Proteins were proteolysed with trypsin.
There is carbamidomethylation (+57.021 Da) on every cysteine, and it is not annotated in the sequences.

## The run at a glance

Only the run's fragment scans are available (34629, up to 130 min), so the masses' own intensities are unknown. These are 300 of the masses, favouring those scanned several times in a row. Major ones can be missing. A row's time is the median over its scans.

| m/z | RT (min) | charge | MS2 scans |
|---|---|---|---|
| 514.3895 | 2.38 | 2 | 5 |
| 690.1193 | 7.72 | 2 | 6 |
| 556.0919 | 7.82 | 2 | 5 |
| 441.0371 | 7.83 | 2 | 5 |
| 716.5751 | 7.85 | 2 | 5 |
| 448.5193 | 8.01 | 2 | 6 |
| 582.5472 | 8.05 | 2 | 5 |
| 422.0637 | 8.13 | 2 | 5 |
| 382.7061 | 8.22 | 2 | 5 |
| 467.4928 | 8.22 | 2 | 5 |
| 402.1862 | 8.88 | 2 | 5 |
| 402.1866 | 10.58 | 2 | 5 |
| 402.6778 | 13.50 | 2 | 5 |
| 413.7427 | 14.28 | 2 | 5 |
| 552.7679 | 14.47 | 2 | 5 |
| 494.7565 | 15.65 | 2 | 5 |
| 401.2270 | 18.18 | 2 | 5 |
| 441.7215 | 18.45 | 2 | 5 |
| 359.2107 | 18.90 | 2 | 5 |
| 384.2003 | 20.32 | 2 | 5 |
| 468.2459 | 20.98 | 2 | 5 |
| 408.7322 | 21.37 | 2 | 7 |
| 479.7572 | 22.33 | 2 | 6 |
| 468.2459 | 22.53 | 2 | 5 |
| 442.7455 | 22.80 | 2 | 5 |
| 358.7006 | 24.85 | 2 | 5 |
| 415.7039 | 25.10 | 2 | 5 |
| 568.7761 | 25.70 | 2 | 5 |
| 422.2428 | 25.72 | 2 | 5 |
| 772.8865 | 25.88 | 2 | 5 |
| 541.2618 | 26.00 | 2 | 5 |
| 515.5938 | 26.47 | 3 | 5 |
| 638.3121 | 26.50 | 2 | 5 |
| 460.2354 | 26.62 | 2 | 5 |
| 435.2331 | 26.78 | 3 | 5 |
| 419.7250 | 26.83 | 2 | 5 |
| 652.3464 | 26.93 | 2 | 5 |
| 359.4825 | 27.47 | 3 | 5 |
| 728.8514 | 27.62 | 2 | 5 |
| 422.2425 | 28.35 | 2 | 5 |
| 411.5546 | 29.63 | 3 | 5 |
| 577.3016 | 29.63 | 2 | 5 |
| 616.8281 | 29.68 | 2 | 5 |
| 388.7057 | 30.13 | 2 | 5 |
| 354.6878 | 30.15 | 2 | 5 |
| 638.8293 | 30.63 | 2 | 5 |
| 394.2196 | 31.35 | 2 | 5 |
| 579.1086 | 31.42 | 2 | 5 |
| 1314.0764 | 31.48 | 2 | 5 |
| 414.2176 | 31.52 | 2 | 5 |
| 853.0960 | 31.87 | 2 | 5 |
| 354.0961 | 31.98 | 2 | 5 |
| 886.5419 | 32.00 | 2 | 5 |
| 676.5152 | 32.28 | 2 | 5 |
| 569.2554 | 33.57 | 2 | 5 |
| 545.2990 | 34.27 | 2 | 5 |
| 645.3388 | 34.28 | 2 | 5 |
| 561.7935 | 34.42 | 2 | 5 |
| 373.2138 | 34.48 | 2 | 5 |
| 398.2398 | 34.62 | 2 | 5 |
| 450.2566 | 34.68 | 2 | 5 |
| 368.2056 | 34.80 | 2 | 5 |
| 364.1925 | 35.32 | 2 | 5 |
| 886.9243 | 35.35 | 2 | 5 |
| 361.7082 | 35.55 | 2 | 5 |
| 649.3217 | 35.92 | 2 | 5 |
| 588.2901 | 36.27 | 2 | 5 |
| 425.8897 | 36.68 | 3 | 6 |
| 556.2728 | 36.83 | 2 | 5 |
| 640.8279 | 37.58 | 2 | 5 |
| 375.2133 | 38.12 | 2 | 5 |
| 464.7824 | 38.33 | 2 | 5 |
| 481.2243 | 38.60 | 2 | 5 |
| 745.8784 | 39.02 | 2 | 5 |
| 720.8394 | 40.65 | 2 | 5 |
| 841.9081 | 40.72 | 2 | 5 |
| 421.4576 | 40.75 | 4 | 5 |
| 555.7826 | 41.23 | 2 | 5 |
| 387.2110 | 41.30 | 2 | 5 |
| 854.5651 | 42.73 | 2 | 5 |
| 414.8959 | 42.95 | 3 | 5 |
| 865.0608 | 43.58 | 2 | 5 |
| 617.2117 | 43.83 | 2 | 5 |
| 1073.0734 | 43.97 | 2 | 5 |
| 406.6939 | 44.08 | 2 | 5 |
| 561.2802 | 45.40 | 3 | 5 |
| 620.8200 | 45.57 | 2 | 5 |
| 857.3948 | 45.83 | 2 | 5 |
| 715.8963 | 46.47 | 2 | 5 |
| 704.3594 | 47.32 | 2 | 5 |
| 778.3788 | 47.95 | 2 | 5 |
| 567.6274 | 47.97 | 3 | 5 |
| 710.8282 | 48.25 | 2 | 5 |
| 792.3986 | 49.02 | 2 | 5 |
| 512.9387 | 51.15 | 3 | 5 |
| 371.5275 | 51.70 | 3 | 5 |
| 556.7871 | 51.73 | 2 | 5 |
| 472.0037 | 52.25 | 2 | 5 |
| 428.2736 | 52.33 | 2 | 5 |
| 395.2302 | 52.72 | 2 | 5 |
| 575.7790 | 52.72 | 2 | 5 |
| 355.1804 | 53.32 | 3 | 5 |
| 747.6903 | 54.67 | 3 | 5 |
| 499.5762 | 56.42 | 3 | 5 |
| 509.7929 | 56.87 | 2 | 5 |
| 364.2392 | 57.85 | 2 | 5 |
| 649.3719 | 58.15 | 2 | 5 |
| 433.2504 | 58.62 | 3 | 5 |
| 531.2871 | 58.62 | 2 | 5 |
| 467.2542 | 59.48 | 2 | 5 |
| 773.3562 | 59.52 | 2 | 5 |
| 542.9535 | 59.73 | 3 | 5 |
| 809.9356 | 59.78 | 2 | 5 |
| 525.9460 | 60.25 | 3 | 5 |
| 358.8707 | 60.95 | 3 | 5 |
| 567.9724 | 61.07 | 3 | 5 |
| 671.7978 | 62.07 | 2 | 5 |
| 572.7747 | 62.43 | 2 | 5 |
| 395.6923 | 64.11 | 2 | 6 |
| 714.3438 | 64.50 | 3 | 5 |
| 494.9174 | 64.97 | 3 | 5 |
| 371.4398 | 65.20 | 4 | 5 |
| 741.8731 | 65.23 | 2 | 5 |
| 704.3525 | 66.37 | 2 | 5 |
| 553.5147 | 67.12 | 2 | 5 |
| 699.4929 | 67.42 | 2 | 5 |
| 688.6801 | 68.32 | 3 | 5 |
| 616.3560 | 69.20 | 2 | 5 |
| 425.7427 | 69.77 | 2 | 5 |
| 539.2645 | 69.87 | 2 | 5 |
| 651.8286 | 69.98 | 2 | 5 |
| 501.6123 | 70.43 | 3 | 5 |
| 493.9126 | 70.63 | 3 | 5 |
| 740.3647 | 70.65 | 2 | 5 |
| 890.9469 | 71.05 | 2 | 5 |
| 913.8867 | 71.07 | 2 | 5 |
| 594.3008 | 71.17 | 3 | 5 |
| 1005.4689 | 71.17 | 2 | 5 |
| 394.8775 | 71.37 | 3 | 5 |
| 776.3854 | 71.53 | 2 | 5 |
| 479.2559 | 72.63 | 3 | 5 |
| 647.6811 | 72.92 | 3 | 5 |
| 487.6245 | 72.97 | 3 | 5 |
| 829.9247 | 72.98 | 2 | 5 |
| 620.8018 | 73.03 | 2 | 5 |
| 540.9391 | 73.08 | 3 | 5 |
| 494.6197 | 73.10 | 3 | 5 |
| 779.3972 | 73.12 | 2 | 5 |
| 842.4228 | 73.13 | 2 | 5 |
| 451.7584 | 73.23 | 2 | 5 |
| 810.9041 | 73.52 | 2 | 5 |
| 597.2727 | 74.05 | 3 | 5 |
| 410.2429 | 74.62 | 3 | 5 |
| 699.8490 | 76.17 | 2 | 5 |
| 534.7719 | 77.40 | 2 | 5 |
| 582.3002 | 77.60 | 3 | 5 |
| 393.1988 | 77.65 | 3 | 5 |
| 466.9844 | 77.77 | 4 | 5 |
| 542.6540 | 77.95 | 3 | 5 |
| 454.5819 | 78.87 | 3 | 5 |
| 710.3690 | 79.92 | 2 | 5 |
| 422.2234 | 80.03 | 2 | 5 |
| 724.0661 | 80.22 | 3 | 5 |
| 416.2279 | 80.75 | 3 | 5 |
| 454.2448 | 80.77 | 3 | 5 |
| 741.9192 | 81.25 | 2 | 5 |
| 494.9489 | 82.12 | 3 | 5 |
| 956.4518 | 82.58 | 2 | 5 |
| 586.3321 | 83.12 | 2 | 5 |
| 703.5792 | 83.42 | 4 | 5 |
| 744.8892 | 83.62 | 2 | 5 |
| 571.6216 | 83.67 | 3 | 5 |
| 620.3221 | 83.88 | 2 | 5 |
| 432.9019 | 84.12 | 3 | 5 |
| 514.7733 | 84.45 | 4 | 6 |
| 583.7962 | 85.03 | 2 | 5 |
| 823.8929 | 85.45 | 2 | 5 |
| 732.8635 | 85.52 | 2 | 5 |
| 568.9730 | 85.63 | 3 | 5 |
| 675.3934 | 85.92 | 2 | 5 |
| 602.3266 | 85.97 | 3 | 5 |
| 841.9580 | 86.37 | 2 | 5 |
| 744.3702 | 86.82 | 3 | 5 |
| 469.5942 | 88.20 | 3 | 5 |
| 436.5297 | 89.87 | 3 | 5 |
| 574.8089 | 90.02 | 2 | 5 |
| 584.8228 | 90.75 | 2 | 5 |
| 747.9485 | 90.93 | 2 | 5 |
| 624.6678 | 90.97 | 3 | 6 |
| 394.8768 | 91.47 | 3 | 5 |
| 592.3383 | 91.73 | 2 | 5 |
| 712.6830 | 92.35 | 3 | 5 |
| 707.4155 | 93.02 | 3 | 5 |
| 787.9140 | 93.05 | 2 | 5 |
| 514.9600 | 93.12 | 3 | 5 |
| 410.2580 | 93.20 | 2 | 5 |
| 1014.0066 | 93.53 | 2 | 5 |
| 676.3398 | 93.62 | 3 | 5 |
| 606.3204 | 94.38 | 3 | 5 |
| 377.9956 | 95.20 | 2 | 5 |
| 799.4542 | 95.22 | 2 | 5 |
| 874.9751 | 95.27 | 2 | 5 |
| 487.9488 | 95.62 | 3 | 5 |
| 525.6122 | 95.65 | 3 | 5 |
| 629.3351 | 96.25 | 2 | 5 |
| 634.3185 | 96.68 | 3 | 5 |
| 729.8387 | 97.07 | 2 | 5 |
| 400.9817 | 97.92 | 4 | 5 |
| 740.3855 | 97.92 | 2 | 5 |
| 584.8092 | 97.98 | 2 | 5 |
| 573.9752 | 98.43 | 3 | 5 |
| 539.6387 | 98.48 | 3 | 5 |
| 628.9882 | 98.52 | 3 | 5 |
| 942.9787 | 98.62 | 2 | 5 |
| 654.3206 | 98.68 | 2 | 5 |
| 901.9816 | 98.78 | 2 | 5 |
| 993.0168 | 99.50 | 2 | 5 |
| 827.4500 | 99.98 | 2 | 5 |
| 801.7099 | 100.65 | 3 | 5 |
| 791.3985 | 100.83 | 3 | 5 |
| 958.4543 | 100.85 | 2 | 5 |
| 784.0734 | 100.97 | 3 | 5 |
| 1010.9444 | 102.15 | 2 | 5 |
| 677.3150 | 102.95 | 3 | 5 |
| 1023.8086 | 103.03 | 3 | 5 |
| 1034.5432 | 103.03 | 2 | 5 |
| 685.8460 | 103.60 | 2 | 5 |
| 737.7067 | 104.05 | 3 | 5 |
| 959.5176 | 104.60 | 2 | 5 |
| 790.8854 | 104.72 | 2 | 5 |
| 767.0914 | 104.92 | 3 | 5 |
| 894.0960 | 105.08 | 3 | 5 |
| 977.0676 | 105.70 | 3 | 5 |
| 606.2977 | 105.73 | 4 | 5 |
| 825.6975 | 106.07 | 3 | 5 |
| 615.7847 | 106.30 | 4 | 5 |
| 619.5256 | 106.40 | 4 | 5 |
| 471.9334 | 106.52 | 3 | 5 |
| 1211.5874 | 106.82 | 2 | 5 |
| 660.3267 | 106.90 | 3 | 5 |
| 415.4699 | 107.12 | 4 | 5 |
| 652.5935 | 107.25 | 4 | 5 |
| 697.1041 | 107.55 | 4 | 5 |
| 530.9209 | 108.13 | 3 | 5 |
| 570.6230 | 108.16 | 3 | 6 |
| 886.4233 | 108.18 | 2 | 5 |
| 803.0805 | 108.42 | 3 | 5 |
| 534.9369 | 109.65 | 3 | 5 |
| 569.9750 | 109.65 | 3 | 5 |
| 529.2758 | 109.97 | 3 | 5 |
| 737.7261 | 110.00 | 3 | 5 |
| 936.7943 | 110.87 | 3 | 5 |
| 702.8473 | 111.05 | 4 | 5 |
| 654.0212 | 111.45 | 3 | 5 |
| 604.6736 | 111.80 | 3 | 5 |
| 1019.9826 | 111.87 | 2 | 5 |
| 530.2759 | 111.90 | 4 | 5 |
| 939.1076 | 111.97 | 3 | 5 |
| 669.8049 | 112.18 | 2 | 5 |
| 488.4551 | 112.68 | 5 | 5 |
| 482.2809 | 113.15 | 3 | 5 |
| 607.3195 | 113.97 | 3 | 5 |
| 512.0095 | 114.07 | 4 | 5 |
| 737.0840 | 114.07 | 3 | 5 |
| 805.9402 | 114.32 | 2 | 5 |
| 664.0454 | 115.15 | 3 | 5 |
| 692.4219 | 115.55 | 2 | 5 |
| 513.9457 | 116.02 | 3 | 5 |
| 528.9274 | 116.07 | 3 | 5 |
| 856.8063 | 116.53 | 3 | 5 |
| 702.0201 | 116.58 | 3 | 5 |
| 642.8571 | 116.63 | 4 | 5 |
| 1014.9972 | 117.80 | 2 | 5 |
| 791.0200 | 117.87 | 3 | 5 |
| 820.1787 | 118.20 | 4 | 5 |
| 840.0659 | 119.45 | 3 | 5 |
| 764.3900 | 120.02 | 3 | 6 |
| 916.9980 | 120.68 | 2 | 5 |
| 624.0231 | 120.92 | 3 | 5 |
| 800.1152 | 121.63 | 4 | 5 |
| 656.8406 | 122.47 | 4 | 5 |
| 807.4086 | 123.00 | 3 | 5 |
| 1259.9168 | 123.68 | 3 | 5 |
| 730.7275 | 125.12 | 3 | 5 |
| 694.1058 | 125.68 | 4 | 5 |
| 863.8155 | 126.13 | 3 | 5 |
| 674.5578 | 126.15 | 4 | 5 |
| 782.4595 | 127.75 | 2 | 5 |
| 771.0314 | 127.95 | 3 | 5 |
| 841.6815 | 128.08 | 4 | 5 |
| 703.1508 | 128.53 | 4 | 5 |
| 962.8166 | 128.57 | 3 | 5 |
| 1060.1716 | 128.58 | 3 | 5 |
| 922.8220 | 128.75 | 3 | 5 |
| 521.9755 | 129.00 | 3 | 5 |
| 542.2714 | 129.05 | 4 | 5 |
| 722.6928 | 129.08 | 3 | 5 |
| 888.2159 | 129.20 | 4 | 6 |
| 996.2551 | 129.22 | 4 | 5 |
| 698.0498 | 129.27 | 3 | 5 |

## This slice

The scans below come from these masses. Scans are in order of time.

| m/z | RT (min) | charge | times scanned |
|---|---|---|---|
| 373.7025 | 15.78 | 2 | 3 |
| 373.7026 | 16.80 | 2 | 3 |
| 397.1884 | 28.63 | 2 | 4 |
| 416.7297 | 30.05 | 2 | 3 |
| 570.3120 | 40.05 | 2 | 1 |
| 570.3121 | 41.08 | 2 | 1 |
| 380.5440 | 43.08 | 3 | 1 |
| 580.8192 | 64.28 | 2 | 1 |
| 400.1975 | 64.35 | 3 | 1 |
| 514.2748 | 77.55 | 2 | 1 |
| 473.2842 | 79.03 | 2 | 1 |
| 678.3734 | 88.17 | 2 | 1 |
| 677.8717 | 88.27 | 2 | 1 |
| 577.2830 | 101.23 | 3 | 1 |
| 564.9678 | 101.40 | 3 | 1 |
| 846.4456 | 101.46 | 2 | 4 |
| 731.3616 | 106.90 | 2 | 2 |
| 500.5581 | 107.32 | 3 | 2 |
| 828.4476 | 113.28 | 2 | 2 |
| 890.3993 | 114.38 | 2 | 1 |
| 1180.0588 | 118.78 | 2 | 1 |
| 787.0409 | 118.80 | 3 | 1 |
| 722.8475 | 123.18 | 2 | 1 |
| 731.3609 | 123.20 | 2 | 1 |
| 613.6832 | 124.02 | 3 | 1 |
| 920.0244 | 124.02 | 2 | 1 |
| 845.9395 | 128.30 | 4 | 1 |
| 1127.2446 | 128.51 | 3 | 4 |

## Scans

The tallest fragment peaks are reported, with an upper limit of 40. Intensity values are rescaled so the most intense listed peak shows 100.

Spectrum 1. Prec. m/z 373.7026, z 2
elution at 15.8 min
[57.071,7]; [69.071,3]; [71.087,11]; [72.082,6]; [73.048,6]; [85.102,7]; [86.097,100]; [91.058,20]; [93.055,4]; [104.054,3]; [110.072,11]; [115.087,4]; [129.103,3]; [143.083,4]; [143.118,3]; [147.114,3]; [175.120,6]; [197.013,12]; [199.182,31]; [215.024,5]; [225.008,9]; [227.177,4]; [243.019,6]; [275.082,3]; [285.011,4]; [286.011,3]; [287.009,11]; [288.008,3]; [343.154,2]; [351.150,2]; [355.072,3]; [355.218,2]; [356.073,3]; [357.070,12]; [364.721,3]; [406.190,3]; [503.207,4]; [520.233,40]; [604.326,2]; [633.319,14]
Candidates, best first:
1) AAAVQMR (prob. 0.35)
2) IINSDGK (prob. 0.10)
The evidence is split between these peptides.
Ion assignments for the first candidate: 72.082 (V immonium); 104.054 (M immonium); 115.087 (a2); 143.083 (b2); 175.120 (y1); 604.326 (y5)

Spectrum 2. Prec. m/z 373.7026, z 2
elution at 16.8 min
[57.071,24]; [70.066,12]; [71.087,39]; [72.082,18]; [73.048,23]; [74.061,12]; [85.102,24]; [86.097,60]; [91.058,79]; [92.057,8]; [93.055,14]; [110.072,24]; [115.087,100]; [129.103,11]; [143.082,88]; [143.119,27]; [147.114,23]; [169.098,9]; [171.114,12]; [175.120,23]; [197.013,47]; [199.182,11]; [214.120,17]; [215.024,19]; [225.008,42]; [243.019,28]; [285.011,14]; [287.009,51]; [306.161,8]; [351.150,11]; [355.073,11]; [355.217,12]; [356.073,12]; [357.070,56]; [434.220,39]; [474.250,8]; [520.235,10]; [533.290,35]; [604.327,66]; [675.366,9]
Candidates, best first:
1) AAAVQMR (prob. 0.99)
Ion assignments: 72.082 (V immonium); 115.087 (a2); 143.082 (b2); 175.120 (y1); 214.120 (b3); 306.161 (y2); 434.220 (y3); 533.290 (y4); 604.327 (y5); 675.366 (y6)

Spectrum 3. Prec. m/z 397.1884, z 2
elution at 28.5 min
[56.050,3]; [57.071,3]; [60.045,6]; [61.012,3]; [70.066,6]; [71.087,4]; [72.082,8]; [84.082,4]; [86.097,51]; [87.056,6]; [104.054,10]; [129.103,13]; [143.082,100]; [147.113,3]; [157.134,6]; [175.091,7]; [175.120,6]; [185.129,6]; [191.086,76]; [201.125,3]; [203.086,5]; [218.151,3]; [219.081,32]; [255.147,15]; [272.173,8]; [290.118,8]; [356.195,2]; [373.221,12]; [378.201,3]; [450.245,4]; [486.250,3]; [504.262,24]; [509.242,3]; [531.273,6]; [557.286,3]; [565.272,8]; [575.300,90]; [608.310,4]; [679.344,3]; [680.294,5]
Candidates, best first:
1) SMAMTPR (prob. 0.99)
Ion assignments: 60.045 (a1); 70.066 (P immonium); 104.054 (M immonium); 175.091 (internal MA-CO); 175.120 (y1); 191.086 (a2); 203.086 (internal MA); 219.081 (b2); 255.147 (y2-NH3); 272.173 (y2); 290.118 (b3); 356.195 (y3-NH3); 373.221 (y3); 486.250 (y4-H2O); 504.262 (y4); 557.286 (y5-H2O); 575.300 (y5)

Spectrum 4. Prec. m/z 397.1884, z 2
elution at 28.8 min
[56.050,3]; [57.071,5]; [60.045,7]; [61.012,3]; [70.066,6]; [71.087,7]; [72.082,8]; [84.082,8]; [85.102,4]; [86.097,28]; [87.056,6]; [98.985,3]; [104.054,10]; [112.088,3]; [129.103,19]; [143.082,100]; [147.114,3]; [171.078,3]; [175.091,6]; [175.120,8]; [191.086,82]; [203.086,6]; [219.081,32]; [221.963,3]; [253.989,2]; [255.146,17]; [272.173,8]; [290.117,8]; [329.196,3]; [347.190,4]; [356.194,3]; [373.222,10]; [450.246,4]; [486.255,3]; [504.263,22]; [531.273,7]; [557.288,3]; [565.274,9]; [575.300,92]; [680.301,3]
The same precursor as scan 3 and at about the same time. The peaks in common include that scan's b2, b3, y1, y2, y3, y4 and y5.
Candidates, best first:
1) SMAMTPR (prob. 0.99)
Ion assignments: 60.045 (a1); 70.066 (P immonium); 104.054 (M immonium); 112.088 (R-NH3 immonium); 175.091 (internal MA-CO); 175.120 (y1); 191.086 (a2); 203.086 (internal MA); 219.081 (b2); 255.146 (y2-NH3); 272.173 (y2); 290.117 (b3); 356.194 (y3-NH3); 373.222 (y3); 486.255 (y4-H2O); 504.263 (y4); 557.288 (y5-H2O); 575.300 (y5)

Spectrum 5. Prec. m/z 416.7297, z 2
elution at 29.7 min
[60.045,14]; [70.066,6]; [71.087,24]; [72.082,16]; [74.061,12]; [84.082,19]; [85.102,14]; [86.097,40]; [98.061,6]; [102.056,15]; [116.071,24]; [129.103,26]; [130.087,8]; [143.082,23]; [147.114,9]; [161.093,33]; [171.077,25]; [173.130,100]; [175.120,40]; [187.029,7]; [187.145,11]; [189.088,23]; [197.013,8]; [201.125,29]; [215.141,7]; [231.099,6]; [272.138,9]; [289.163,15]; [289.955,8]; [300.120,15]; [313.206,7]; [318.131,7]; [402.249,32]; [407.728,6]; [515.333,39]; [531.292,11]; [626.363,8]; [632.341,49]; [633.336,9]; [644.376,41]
Candidates, best first:
1) STEIINR (prob. 0.85)
Ion assignments: 60.045 (a1); 74.061 (T immonium); 86.097 (L/I immonium); 102.056 (E immonium); 161.093 (a2); 171.077 (b2-H2O); 175.120 (y1); 189.088 (b2); 231.099 (internal TE); 272.138 (y2-NH3); 289.163 (y2); 300.120 (b3-H2O); 318.131 (b3); 402.249 (y3); 407.728 (precursor-H2O 2+); 515.333 (y4); 626.363 (y5-H2O); 644.376 (y5)

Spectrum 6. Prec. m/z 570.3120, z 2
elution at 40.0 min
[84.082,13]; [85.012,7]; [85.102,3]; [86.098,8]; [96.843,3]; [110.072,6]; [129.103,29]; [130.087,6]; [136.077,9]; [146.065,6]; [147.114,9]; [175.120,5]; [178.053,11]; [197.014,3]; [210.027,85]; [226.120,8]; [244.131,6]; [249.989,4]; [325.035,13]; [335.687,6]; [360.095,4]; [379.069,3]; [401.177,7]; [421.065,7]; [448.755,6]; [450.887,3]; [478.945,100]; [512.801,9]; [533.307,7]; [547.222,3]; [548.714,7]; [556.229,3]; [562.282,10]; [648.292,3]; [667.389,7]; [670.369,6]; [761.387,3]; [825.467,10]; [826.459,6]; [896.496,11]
Candidates, best first:
1) DKASAHLAAGAK (prob. 0.90)
Ion assignments: 84.082 (K-NH3 immonium); 86.098 (L/I immonium); 110.072 (H immonium); 129.103 (y1-H2O); 130.087 (y1-NH3); 147.114 (y1); 226.120 (b2-H2O); 244.131 (b2); 448.755 (y10 2+); 512.801 (y11 2+); 667.389 (y7); 825.467 (y9); 896.496 (y10)

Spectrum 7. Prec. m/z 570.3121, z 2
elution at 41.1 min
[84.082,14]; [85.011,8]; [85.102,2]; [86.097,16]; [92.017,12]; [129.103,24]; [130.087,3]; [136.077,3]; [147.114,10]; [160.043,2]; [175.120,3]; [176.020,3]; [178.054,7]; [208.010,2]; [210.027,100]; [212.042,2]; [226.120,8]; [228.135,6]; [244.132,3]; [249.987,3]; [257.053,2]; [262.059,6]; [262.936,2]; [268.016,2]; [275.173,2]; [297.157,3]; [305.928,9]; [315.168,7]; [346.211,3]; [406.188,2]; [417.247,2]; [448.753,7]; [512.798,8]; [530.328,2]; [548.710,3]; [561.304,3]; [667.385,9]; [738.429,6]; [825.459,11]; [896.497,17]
Same precursor as scan 6. Recurring here: that scan's b2, y1, y7, y9, y10, y10 2+ and y11 2+.
Candidates, best first:
1) DKASAHLAAGAK (prob. 0.99)
Ion assignments: 84.082 (K-NH3 immonium); 86.097 (L/I immonium); 129.103 (y1-H2O); 130.087 (y1-NH3); 147.114 (y1); 226.120 (b2-H2O); 244.132 (b2); 275.173 (y3); 297.157 (b3-H2O); 315.168 (b3); 346.211 (y4); 417.247 (y5); 448.753 (y10 2+); 512.798 (y11 2+); 530.328 (y6); 561.304 (precursor-H2O 2+); 667.385 (y7); 738.429 (y8); 825.459 (y9); 896.497 (y10)

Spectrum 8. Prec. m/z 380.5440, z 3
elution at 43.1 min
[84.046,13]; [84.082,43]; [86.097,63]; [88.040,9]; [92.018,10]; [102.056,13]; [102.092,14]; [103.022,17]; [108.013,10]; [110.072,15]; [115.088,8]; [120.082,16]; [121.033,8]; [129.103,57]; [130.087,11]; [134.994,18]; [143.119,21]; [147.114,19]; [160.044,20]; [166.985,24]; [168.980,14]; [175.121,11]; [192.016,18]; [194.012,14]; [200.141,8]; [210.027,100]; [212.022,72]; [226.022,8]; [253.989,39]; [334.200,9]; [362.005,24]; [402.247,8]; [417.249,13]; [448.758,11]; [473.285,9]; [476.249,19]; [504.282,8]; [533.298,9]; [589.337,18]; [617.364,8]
The same neutral mass as scan 7, in a different charge state, but 2 min later. The peaks in common include scan 7's y1, y5 and y10 2+.
Candidates, best first:
1) DKASAHLAAGAK (prob. 0.90)
Ion assignments: 84.082 (K-NH3 immonium); 86.097 (L/I immonium); 88.040 (a1); 110.072 (H immonium); 129.103 (y1-H2O); 130.087 (y1-NH3); 147.114 (y1); 200.141 (y2-H2O); 334.200 (y7 2+); 417.249 (y5); 448.758 (y10 2+); 504.282 (y11-NH3 2+)

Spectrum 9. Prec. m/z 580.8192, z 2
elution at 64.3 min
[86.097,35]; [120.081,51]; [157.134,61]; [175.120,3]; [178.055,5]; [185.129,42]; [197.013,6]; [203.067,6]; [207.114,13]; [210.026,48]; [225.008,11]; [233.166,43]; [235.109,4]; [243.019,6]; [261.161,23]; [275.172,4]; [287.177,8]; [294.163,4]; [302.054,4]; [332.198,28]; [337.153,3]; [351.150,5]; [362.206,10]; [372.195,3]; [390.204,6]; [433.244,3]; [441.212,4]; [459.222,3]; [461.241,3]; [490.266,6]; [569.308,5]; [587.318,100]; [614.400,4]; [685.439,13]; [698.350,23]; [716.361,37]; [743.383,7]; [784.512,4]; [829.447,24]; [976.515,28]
Candidates, best first:
1) AIFIEPGASGAK (prob. 0.99)
Ion assignments: 86.097 (L/I immonium); 120.081 (F immonium); 157.134 (a2); 185.129 (b2); 233.166 (internal IF-CO); 261.161 (internal IF); 275.172 (y3); 294.163 (y7 2+); 332.198 (b3); 362.206 (y4); 372.195 (internal FIE-H2O); 390.204 (internal FIE); 433.244 (y5); 441.212 (internal PGASGA); 490.266 (y6); 569.308 (y7-H2O); 587.318 (y7); 698.350 (y8-H2O); 716.361 (y8); 829.447 (y9); 976.515 (y10)

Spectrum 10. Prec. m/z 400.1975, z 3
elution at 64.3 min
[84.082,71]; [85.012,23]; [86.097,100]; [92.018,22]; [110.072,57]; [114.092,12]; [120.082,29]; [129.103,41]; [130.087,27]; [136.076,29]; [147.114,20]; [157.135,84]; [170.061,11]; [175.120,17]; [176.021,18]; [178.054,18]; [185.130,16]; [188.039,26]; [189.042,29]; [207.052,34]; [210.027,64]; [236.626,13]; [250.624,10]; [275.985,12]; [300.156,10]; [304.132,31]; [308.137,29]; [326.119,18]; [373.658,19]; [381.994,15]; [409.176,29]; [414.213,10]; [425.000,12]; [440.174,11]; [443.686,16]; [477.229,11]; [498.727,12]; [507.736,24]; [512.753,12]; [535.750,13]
Candidates, best first: no peptide assigned

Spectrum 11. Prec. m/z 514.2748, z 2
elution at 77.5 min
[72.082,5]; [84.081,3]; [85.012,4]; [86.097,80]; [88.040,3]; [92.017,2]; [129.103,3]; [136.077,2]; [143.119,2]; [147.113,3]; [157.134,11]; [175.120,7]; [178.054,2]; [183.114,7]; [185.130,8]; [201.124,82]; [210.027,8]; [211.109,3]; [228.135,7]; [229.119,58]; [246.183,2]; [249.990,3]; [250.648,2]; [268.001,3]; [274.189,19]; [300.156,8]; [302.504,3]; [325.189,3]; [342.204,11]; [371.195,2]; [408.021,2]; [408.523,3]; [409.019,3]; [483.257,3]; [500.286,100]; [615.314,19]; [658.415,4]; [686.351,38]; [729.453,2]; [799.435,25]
Candidates, best first:
1) DLLADPEVR (prob. 0.95)
Ion assignments: 72.082 (V immonium); 86.097 (L/I immonium); 88.040 (a1); 157.134 (internal LA-CO); 175.120 (y1); 185.130 (internal LA); 201.124 (a2); 211.109 (b2-H2O); 229.119 (b2); 250.648 (y4 2+); 274.189 (y2); 300.156 (internal LAD); 342.204 (b3); 483.257 (y4-NH3); 500.286 (y4); 615.314 (y5); 686.351 (y6); 799.435 (y7)

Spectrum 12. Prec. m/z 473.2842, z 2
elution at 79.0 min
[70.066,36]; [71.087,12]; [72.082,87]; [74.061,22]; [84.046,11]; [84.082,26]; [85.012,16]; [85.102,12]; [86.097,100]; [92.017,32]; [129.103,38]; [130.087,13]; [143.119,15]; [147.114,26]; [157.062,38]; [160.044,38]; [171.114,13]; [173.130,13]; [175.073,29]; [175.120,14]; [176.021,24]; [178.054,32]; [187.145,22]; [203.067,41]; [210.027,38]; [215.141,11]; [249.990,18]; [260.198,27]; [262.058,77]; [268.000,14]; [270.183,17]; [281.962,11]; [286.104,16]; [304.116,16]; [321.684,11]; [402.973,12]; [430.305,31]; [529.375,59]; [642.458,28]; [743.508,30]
Candidates, best first:
1) SDTIVGILK (prob. 0.99)
Ion assignments: 72.082 (V immonium); 74.061 (T immonium); 84.082 (K-NH3 immonium); 86.097 (L/I immonium); 129.103 (y1-H2O); 130.087 (y1-NH3); 143.119 (internal GI-CO); 147.114 (y1); 171.114 (internal GI); 175.073 (a2); 187.145 (internal TI-CO); 203.067 (b2); 215.141 (internal TI); 260.198 (y2); 270.183 (internal IVG); 286.104 (b3-H2O); 304.116 (b3); 430.305 (y4); 529.375 (y5); 642.458 (y6); 743.508 (y7)

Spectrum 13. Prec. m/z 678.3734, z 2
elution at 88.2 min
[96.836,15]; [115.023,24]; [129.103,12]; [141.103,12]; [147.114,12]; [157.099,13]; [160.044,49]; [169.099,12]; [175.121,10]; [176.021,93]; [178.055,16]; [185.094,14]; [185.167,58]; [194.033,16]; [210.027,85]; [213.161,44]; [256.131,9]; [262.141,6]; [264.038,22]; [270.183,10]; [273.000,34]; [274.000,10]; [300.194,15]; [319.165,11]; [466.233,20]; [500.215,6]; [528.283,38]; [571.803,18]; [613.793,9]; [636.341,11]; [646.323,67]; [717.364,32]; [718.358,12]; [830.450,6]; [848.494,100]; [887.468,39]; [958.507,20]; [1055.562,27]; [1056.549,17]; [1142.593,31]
Candidates, best first:
1) IVSPAGLAPTWDK isolated at M+1 (prob. 0.99)
Ion assignments: 129.103 (y1-H2O); 147.114 (y1); 185.167 (a2); 213.161 (b2); 256.131 (internal SPA); 262.141 (y2); 300.194 (b3); 500.215 (internal PTWD); 528.283 (y10 2+); 571.803 (y11 2+); 646.323 (y5); 717.364 (y6); 830.450 (y7); 887.468 (y8); 958.507 (y9); 1055.562 (y10); 1142.593 (y11)

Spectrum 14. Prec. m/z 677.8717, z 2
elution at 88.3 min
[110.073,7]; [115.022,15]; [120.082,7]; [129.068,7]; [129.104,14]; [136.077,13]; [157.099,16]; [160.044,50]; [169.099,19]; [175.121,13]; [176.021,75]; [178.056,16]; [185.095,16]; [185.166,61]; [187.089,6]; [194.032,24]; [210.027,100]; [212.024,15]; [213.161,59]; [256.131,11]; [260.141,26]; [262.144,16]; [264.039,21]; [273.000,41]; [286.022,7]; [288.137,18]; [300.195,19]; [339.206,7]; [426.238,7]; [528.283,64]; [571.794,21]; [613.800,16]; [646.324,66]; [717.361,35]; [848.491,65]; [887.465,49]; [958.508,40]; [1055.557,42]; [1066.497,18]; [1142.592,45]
Candidates, best first:
1) IVSPAGLAPTWDK (prob. 0.99)
Ion assignments: 129.068 (internal AG); 129.104 (y1-H2O); 157.099 (internal SP-CO); 169.099 (internal PA); 185.095 (internal SP); 185.166 (a2); 213.161 (b2); 256.131 (internal SPA); 260.141 (internal TW-CO); 262.144 (y2); 288.137 (internal TW); 300.195 (b3); 339.206 (internal PAGL); 528.283 (y10 2+); 571.794 (y11 2+); 646.324 (y5); 717.361 (y6); 887.465 (y8); 958.508 (y9); 1055.557 (y10); 1142.592 (y11)

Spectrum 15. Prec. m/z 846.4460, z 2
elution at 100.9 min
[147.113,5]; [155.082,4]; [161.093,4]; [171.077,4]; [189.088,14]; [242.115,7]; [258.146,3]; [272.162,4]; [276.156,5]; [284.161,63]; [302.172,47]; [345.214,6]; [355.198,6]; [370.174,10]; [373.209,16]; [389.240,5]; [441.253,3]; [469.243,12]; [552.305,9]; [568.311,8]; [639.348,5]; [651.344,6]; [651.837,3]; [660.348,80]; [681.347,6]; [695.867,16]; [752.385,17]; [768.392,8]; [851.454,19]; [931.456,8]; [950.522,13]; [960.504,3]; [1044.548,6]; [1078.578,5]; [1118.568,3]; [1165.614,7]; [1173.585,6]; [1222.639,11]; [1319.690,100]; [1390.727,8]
Candidates, best first:
1) TSLAPGSQVVAEYLEK (prob. 0.99)
Ion assignments: 147.113 (y1); 155.082 (internal PG); 161.093 (a2); 171.077 (b2-H2O); 189.088 (b2); 242.115 (internal PGS); 258.146 (y2-H2O); 272.162 (internal SLA); 276.156 (y2); 284.161 (b3-H2O); 302.172 (b3); 345.214 (a4); 355.198 (b4-H2O); 370.174 (internal PGSQ); 373.209 (b4); 389.240 (y3); 469.243 (internal PGSQV); 552.305 (y4); 568.311 (internal PGSQVV); 651.344 (y12-H2O 2+); 651.837 (y12-NH3 2+); 660.348 (y12 2+); 681.347 (y5); 695.867 (y13 2+); 752.385 (y6); 851.454 (y7); 950.522 (y8); 1078.578 (y9); 1165.614 (y10); 1222.639 (y11); 1319.690 (y12); 1390.727 (y13)

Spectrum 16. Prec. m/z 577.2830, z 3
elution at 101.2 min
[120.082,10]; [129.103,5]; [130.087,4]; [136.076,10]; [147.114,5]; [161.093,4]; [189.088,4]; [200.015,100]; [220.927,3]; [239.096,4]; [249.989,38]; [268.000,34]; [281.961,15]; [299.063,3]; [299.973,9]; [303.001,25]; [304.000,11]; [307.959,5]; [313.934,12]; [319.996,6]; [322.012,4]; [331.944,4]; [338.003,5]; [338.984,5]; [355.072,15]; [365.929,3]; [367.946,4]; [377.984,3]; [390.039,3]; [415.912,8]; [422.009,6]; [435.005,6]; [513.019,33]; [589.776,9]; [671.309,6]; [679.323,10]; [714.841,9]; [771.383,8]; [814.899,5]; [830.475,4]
Candidates, best first:
1) TSLAPGSQVVAEYLEK + a calcium ion in place of two protons (+37.947 Da) (site open) (prob. 0.40)
Ion assignments: 129.103 (y1-H2O); 130.087 (y1-NH3); 136.076 (Y immonium); 147.114 (y1); 161.093 (a2); 189.088 (b2); 679.323 (y12 2+); 714.841 (y13 2+); 771.383 (y14 2+); 814.899 (y15 2+)

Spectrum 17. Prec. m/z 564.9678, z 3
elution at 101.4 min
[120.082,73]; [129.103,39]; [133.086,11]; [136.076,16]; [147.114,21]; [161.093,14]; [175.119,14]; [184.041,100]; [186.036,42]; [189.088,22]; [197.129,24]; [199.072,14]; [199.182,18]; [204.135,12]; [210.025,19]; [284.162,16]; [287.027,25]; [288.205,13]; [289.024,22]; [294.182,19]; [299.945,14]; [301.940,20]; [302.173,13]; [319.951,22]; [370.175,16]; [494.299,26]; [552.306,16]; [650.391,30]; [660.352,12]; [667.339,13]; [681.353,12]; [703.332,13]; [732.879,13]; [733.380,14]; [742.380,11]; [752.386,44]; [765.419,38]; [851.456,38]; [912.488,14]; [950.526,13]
Candidates, best first:
1) TSLAPGSQVVAEYLEK isolated at M+1 (prob. 0.99)
Ion assignments: 129.103 (y1-H2O); 136.076 (Y immonium); 147.114 (y1); 161.093 (a2); 189.088 (b2); 284.162 (b3-H2O); 302.173 (b3); 370.175 (internal PGSQ); 552.306 (y4); 660.352 (y12 2+); 681.353 (y5); 742.380 (b8); 752.386 (y6); 851.456 (y7); 950.526 (y8)

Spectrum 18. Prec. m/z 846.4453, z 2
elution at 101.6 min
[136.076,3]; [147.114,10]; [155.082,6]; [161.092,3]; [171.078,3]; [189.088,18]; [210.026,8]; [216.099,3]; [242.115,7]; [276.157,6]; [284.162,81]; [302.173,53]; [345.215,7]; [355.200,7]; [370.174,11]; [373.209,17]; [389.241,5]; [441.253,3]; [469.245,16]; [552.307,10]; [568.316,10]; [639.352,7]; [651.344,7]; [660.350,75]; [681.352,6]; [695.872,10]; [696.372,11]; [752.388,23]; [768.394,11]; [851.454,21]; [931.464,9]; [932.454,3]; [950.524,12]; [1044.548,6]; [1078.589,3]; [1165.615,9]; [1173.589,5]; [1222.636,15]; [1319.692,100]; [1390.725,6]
The same precursor as scan 15. Shared peaks include that scan's y8, y9, y10, y11, y12, y12 2+, y13 and y13 2+.
Candidates, best first:
1) TSLAPGSQVVAEYLEK (prob. 0.99)
Ion assignments: 136.076 (Y immonium); 147.114 (y1); 155.082 (internal PG); 161.092 (a2); 171.078 (b2-H2O); 189.088 (b2); 216.099 (internal SQ); 242.115 (internal PGS); 276.157 (y2); 284.162 (b3-H2O); 302.173 (b3); 345.215 (a4); 355.200 (b4-H2O); 370.174 (internal PGSQ); 373.209 (b4); 389.241 (y3); 469.245 (internal PGSQV); 552.307 (y4); 568.316 (internal PGSQVV); 651.344 (y12-H2O 2+); 660.350 (y12 2+); 681.352 (y5); 695.872 (y13 2+); 696.372 (y13 2+ 13C); 752.388 (y6); 851.454 (y7); 950.524 (y8); 1078.589 (y9); 1165.615 (y10); 1222.636 (y11); 1319.692 (y12); 1390.725 (y13)

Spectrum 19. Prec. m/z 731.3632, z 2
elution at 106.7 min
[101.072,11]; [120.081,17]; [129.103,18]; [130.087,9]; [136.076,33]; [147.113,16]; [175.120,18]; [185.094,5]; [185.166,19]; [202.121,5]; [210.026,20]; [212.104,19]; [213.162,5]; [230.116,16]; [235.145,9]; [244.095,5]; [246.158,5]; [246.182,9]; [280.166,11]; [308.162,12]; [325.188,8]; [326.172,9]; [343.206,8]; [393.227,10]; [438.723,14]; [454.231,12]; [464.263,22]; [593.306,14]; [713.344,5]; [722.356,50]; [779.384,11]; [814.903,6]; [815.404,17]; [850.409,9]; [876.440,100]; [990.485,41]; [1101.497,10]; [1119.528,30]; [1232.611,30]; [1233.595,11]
Candidates, best first:
1) QTLENPWEAFAR (prob. 0.99)
Ion assignments: 101.072 (a1); 120.081 (F immonium); 175.120 (y1); 202.121 (a2); 212.104 (b2-H2O); 230.116 (b2); 244.095 (internal EN); 246.158 (y2); 325.188 (b3-H2O); 326.172 (b3-NH3); 393.227 (y3); 438.723 (y7 2+); 454.231 (b4-H2O); 464.263 (y4); 593.306 (y5); 722.356 (precursor-H2O 2+); 779.384 (y6); 876.440 (y7); 990.485 (y8); 1119.528 (y9); 1232.611 (y10)

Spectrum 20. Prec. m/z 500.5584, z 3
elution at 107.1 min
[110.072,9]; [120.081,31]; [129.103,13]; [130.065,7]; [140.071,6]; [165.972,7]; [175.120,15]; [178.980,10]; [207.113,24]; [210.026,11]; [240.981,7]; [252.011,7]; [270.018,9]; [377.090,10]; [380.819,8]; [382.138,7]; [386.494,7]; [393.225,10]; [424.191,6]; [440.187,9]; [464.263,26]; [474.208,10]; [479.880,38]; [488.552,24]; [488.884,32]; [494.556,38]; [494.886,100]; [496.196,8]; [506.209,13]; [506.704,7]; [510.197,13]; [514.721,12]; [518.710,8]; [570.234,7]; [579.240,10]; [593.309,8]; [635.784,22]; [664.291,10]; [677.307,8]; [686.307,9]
Compared with scan 19, the neutral mass is about 37.94 Da heavier. Shared peaks include that scan's y1, y3, y4 and y5.
Candidates, best first:
1) QTLENPWEAFAR and a calcium ion in place of two protons (+37.947 Da), position not fixed by the fragments (prob. 0.90)
Ion assignments: 120.081 (F immonium); 175.120 (y1); 386.494 (y9 3+); 393.225 (y3); 424.191 (y10 3+); 464.263 (y4); 494.556 (precursor-H2O 3+); 494.886 (precursor-NH3 3+); 570.234 (y9-H2O 2+); 579.240 (y9 2+); 593.309 (y5); 635.784 (y10 2+); 677.307 (y11-H2O 2+); 686.307 (y11 2+)

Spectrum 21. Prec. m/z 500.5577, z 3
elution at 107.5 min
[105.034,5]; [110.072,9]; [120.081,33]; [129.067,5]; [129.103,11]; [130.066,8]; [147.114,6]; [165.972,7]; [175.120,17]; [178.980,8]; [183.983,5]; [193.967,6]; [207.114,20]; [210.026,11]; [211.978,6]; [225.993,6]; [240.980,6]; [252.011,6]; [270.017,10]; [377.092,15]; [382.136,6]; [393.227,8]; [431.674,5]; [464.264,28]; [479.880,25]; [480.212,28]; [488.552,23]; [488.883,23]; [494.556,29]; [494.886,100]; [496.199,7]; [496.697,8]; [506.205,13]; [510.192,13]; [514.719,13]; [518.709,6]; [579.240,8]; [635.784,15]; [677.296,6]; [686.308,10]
Same precursor as scan 20 and at about the same time. The peaks in common include that scan's y1, y3, y4, y9 2+, y10 2+ and y11 2+.
Candidates, best first:
1) QTLENPWEAFAR with a calcium ion in place of two protons (+37.947 Da) (unlocalised) (prob. 0.90)
Ion assignments: 120.081 (F immonium); 175.120 (y1); 393.227 (y3); 464.264 (y4); 494.556 (precursor-H2O 3+); 494.886 (precursor-NH3 3+); 510.192 (b4); 579.240 (y9 2+); 635.784 (y10 2+); 677.296 (y11-H2O 2+); 686.308 (y11 2+)

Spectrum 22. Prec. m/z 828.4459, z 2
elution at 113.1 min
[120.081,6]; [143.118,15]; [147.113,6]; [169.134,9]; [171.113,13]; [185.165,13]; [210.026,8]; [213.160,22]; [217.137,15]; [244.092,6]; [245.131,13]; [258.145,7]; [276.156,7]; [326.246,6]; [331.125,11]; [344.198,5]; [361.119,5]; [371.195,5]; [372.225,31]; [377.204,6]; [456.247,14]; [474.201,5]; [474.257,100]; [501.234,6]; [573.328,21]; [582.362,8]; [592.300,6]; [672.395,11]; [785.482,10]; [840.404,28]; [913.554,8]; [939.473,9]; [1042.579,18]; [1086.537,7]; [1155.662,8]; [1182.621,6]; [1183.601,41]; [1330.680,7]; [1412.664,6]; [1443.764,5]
Candidates, best first:
1) GLSDQIEQIVVPTEK (prob. 0.99)
Ion assignments: 143.118 (a2); 147.113 (y1); 171.113 (b2); 185.165 (internal IV-CO); 213.160 (internal IV); 244.092 (internal DQ); 258.145 (b3); 276.156 (y2); 331.125 (internal SDQ); 371.195 (internal QIE); 377.204 (y3); 456.247 (y4-H2O); 474.257 (y4); 501.234 (b5); 573.328 (y5); 672.395 (y6); 785.482 (y7); 1042.579 (y9); 1155.662 (y10)
Probable co-eluting peptide: IMNDPFVGSLTFCR, charge 2, m/z 828.90; its peaks: 245.131 (b2); 474.201 (b4); 840.404 (y7); 939.473 (y8); 1086.537 (y9); 1183.601 (y10); 1412.664 (y12)

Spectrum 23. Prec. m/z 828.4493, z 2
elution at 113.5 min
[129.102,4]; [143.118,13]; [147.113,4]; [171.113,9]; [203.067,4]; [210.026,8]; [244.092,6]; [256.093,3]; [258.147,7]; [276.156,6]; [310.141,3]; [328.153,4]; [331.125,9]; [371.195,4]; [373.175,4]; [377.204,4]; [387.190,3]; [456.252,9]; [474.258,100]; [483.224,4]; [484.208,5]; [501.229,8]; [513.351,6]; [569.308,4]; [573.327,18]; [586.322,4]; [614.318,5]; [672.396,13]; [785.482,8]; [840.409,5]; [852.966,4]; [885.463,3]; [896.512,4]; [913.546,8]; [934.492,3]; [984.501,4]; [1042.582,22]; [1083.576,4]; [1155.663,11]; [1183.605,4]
Same precursor as scan 22 and at about the same time. The peaks in common include that scan's y2, y3, y4, y5, y6, y7, y9 and y10.
Candidates, best first:
1) GLSDQIEQIVVPTEK (prob. 0.99)
Ion assignments: 129.102 (y1-H2O); 143.118 (a2); 147.113 (y1); 171.113 (b2); 203.067 (internal SD); 244.092 (internal DQ); 258.147 (b3); 276.156 (y2); 310.141 (internal PTE-H2O); 328.153 (internal PTE); 331.125 (internal SDQ); 371.195 (internal QIE); 373.175 (b4); 377.204 (y3); 456.252 (y4-H2O); 474.258 (y4); 483.224 (b5-H2O); 484.208 (b5-NH3); 501.229 (b5); 573.327 (y5); 586.322 (a6); 614.318 (b6); 672.396 (y6); 785.482 (y7); 896.512 (y8-NH3); 913.546 (y8); 984.501 (b9); 1042.582 (y9); 1083.576 (b10); 1155.663 (y10)

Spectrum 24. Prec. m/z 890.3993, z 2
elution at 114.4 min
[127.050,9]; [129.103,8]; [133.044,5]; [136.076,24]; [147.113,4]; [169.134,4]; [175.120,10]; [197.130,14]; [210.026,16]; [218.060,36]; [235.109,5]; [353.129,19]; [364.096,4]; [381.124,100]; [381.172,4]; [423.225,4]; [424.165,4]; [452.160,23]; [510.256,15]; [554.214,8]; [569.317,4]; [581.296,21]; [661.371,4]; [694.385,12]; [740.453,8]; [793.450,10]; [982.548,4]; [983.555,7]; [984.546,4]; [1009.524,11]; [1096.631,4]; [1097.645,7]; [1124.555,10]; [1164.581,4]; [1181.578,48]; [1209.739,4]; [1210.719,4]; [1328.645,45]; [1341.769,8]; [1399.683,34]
Candidates, best first:
1) CGYAFGDTDVIASFEK (prob. 0.99)
Ion assignments: 129.103 (y1-H2O); 133.044 (a1); 136.076 (Y immonium); 147.113 (y1); 218.060 (b2); 235.109 (internal YA); 353.129 (a3); 381.124 (b3); 423.225 (y3); 424.165 (a4); 452.160 (b4); 510.256 (y4); 581.296 (y5); 694.385 (y6); 793.450 (y7); 1009.524 (y9); 1124.555 (y10); 1181.578 (y11); 1328.645 (y12); 1399.683 (y13)

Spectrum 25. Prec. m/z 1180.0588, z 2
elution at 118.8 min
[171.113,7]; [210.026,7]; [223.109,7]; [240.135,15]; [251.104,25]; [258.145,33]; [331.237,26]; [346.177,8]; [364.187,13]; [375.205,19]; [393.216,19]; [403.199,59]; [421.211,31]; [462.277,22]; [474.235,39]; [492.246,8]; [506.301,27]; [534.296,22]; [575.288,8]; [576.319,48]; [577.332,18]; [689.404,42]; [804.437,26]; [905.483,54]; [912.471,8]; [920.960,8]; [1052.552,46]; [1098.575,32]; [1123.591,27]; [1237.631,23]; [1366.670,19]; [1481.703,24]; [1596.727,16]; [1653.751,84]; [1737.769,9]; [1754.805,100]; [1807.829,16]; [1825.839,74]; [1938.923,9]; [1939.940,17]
Candidates, best first:
1) GLSYLATGDDENAFTDINMAIK (prob. 0.99)
Ion assignments: 171.113 (b2); 223.109 (internal SY-CO); 240.135 (b3-H2O); 251.104 (internal SY); 258.145 (b3); 331.237 (y3); 346.177 (internal LSY-H2O); 364.187 (internal LSY); 393.216 (a4); 403.199 (b4-H2O); 421.211 (b4); 462.277 (y4); 506.301 (a5); 534.296 (b5); 576.319 (y5); 689.404 (y6); 804.437 (y7); 905.483 (y8); 1052.552 (y9); 1123.591 (y10); 1237.631 (y11); 1366.670 (y12); 1481.703 (y13); 1596.727 (y14); 1653.751 (y15); 1737.769 (y16-NH3); 1754.805 (y16); 1807.829 (y17-H2O); 1825.839 (y17); 1938.923 (y18); 1939.940 (y18 13C)

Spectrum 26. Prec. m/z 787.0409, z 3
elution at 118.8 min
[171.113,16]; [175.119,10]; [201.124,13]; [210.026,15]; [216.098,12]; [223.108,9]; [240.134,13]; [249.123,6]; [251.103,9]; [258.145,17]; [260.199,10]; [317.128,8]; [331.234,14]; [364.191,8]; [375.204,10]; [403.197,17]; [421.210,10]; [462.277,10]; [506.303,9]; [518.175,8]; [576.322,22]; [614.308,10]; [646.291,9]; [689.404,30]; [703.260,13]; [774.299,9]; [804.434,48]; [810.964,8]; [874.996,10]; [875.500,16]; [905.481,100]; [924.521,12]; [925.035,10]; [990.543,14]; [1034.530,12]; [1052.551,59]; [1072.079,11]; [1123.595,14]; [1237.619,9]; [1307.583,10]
The same neutral mass as scan 25, at another charge and at about the same time. Recurring here: scan 25's y4, y5, y6, y7, y8, y9, y10 and y11.
Candidates, best first:
1) GLSYLATGDDENAFTDINMAIK (prob. 0.99)
Ion assignments: 171.113 (b2); 201.124 (internal LS); 223.108 (internal SY-CO); 240.134 (b3-H2O); 249.123 (internal FT); 251.103 (internal SY); 258.145 (b3); 260.199 (y2); 317.128 (internal NMA); 331.234 (y3); 364.191 (internal LSY); 403.197 (b4-H2O); 421.210 (b4); 462.277 (y4); 576.322 (y5); 689.404 (y6); 804.434 (y7); 905.481 (y8); 1034.530 (y9-H2O); 1052.551 (y9); 1123.595 (y10); 1237.619 (y11); 1307.583 (b13)

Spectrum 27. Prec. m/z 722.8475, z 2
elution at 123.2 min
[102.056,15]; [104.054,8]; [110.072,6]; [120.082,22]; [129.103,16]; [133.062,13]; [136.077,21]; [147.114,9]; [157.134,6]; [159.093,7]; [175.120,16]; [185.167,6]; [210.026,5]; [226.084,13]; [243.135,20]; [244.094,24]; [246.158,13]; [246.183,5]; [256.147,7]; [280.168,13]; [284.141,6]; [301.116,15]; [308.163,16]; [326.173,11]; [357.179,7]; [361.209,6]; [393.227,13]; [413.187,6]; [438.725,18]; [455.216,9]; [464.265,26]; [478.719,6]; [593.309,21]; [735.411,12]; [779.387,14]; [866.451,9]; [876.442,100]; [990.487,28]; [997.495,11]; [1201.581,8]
Compared with scan 19, the neutral mass is about 17.03 Da lighter. Recurring here: that scan's y2, y3, y4, y5, y6, y7, y7 2+ and y8.
Candidates, best first:
1) [-17.0265]-QTLENPWEAFAR (prob. 0.99)
Ion assignments: 102.056 (E immonium); 120.082 (F immonium); 159.093 (W immonium); 175.120 (y1); 243.135 (internal LE); 246.158 (y2); 256.147 (internal PW-CO); 284.141 (internal PW); 308.163 (b3-H2O); 326.173 (b3); 357.179 (internal LEN); 393.227 (y3); 413.187 (internal PWE); 438.725 (y7 2+); 455.216 (b4); 464.265 (y4); 593.309 (y5); 779.387 (y6); 876.442 (y7); 990.487 (y8)
Probable co-eluting peptide: DQGFMMGFGIDVK, charge 2, m/z 722.83; its peaks: 147.114 (y1); 244.094 (b2); 246.183 (y2); 301.116 (b3); 361.209 (y3); 735.411 (y7); 866.451 (y8); 997.495 (y9); 1201.581 (y11)

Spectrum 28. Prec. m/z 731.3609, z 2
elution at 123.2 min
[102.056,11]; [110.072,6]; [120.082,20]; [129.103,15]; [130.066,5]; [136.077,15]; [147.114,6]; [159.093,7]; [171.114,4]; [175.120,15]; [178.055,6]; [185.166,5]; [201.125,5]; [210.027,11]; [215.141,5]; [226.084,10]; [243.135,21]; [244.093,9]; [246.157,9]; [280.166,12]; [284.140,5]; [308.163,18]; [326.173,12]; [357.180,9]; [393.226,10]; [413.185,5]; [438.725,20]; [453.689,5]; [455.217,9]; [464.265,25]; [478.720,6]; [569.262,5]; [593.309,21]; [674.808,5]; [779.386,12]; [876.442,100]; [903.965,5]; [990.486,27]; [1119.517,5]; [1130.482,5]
Same precursor as scan 19, but 16 min later. Shared peaks include that scan's y3, y4, y5, y6, y7, y7 2+, y8 and y9.
Candidates, best first:
1) QTLENPWEAFAR (prob. 0.99)
Ion assignments: 102.056 (E immonium); 120.082 (F immonium); 159.093 (W immonium); 175.120 (y1); 215.141 (internal TL); 226.084 (internal EN-H2O); 243.135 (internal LE); 244.093 (internal EN); 246.157 (y2); 284.140 (internal PW); 326.173 (b3-NH3); 357.180 (internal LEN); 393.226 (y3); 413.185 (internal PWE); 438.725 (y7 2+); 455.217 (b4-NH3); 464.265 (y4); 569.262 (b5-NH3); 593.309 (y5); 779.386 (y6); 876.442 (y7); 990.486 (y8); 1119.517 (y9)

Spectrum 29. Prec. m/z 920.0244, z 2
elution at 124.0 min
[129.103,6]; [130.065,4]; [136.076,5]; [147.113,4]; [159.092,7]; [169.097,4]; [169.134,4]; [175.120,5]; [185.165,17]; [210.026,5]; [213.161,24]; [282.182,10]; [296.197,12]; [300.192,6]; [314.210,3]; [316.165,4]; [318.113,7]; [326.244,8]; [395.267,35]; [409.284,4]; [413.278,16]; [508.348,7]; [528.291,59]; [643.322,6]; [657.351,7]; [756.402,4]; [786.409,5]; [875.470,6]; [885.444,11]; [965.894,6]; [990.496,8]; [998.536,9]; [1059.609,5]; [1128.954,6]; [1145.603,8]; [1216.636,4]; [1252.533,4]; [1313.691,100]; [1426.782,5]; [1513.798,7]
Candidates, best first:
1) VILSLPAFLELDPQQR (prob. 0.99)
Ion assignments: 169.097 (internal PA); 175.120 (y1); 185.165 (a2); 213.161 (b2); 282.182 (internal LPA); 296.197 (internal ILS-H2O); 314.210 (internal ILS); 316.165 (internal PAF); 326.244 (b3); 395.267 (b4-H2O); 413.278 (b4); 508.348 (b5-H2O); 528.291 (y4); 643.322 (y5); 657.351 (y11 2+); 756.402 (y6); 885.444 (y7); 998.536 (y8); 1145.603 (y9); 1216.636 (y10); 1313.691 (y11); 1426.782 (y12); 1513.798 (y13)

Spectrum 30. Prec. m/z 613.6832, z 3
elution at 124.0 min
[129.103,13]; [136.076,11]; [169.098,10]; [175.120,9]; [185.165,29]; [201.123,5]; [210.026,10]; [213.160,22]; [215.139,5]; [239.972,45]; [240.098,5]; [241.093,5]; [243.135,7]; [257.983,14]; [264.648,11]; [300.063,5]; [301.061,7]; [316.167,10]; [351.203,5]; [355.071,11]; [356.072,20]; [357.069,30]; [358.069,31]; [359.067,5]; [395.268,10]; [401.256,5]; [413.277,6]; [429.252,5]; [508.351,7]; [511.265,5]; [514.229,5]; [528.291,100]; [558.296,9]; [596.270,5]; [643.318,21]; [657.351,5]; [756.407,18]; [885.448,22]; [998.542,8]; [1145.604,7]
Same neutral mass as scan 29, in a different charge state and at about the same time. The peaks in common include scan 29's y1, y4, y5, y6, y7, y8, y9 and y11 2+.
Candidates, best first:
1) VILSLPAFLELDPQQR (prob. 0.99)
Ion assignments: 169.098 (internal PA); 175.120 (y1); 185.165 (a2); 201.123 (internal LS); 213.160 (b2); 215.139 (internal LE-CO); 243.135 (internal LE); 264.648 (y4 2+); 316.167 (internal PAF); 395.268 (b4-H2O); 413.277 (b4); 429.252 (internal LPAF); 508.351 (b5-H2O); 511.265 (y4-NH3); 528.291 (y4); 558.296 (internal PAFLE); 643.318 (y5); 657.351 (y11 2+); 756.407 (y6); 885.448 (y7); 998.542 (y8); 1145.604 (y9)

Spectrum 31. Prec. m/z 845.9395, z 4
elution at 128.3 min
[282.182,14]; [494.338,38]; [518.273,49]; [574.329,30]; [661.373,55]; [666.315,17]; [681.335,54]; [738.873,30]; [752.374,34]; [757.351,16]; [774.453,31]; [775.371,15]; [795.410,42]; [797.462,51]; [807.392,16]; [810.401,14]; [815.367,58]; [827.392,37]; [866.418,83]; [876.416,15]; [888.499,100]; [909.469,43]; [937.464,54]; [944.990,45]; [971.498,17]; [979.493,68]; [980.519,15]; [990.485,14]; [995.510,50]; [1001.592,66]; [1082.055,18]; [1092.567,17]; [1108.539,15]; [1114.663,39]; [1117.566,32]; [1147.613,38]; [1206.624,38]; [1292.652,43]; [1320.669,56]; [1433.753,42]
Candidates, best first:
1) TTTTSMVATLLDAGGLDPTVINGGIINAYGTNAR isolated at M+2 (prob. 0.90)
Ion assignments: 518.273 (y5); 681.335 (y6); 752.374 (y7); 775.371 (b8-H2O); 866.418 (y8); 876.416 (b9-H2O); 971.498 (y19-NH3 2+); 979.493 (y9); 1092.567 (y10); 1206.624 (y12); 1320.669 (y13); 1433.753 (y14)

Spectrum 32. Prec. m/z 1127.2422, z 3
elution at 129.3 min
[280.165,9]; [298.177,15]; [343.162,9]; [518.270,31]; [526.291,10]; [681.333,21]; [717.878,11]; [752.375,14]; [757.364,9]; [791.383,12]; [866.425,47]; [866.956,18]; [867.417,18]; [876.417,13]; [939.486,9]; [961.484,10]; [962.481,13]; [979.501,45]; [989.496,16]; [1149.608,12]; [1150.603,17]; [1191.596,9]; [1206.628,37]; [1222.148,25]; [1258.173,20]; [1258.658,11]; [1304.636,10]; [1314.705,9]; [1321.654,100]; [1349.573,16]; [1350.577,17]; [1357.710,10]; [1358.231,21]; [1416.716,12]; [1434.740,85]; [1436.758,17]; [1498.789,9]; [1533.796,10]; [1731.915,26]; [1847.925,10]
Candidates, best first:
1) TTTTSMVATLLDAGGLDPTVIN[+0.9840]GGIINAYGTNAR (prob. 0.90)
Ion assignments: 280.165 (internal PTV-H2O); 298.177 (internal PTV); 343.162 (internal GGLD); 518.270 (y5); 526.291 (internal PTVIN[+0.9840]); 681.333 (y6); 717.878 (y14 2+); 752.375 (y7); 866.425 (y8); 876.417 (b9-H2O); 961.484 (y9-H2O); 962.481 (y9-NH3); 979.501 (y9); 989.496 (b10-H2O); 1149.608 (y11); 1150.603 (y11 13C); 1206.628 (y12); 1304.636 (y13-NH3); 1321.654 (y13); 1416.716 (y14-H2O); 1434.740 (y14); 1533.796 (b16); 1731.915 (y17)

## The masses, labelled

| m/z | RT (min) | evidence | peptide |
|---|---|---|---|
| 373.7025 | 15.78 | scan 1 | AAAVQMR (only a guess) |
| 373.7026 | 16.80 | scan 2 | AAAVQMR |
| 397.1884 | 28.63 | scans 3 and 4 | SMAMTPR |
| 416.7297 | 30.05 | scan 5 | STEIINR |
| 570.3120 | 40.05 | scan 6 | DKASAHLAAGAK |
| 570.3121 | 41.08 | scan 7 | DKASAHLAAGAK |
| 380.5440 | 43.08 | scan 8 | DKASAHLAAGAK |
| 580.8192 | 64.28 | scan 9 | AIFIEPGASGAK |
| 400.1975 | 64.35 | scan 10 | not assigned |
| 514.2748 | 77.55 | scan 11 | DLLADPEVR |
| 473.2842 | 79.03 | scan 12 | SDTIVGILK |
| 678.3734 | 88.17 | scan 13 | IVSPAGLAPTWDK isolated at M+1 |
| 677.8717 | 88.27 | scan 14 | IVSPAGLAPTWDK |
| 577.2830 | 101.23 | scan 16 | TSLAPGSQVVAEYLEK with a calcium ion in place of two protons (+37.947 Da); the site is not settled (only a guess) |
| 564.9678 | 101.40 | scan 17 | TSLAPGSQVVAEYLEK isolated at M+1 |
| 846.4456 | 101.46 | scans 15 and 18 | TSLAPGSQVVAEYLEK |
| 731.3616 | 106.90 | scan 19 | QTLENPWEAFAR |
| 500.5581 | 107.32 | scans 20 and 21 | QTLENPWEAFAR plus a calcium ion in place of two protons (+37.947 Da), site not determined |
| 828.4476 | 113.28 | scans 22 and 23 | GLSDQIEQIVVPTEK |
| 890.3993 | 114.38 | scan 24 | CGYAFGDTDVIASFEK |
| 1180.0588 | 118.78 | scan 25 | GLSYLATGDDENAFTDINMAIK |
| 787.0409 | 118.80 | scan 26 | GLSYLATGDDENAFTDINMAIK |
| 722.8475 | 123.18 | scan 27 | [-17.0265]-QTLENPWEAFAR |
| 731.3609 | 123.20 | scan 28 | QTLENPWEAFAR |
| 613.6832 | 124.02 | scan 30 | VILSLPAFLELDPQQR |
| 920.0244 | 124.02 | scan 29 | VILSLPAFLELDPQQR |
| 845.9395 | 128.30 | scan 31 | TTTTSMVATLLDAGGLDPTVINGGIINAYGTNAR isolated at M+2 |
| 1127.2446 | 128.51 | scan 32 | TTTTSMVATLLDAGGLDPTVIN[+0.9840]GGIINAYGTNAR |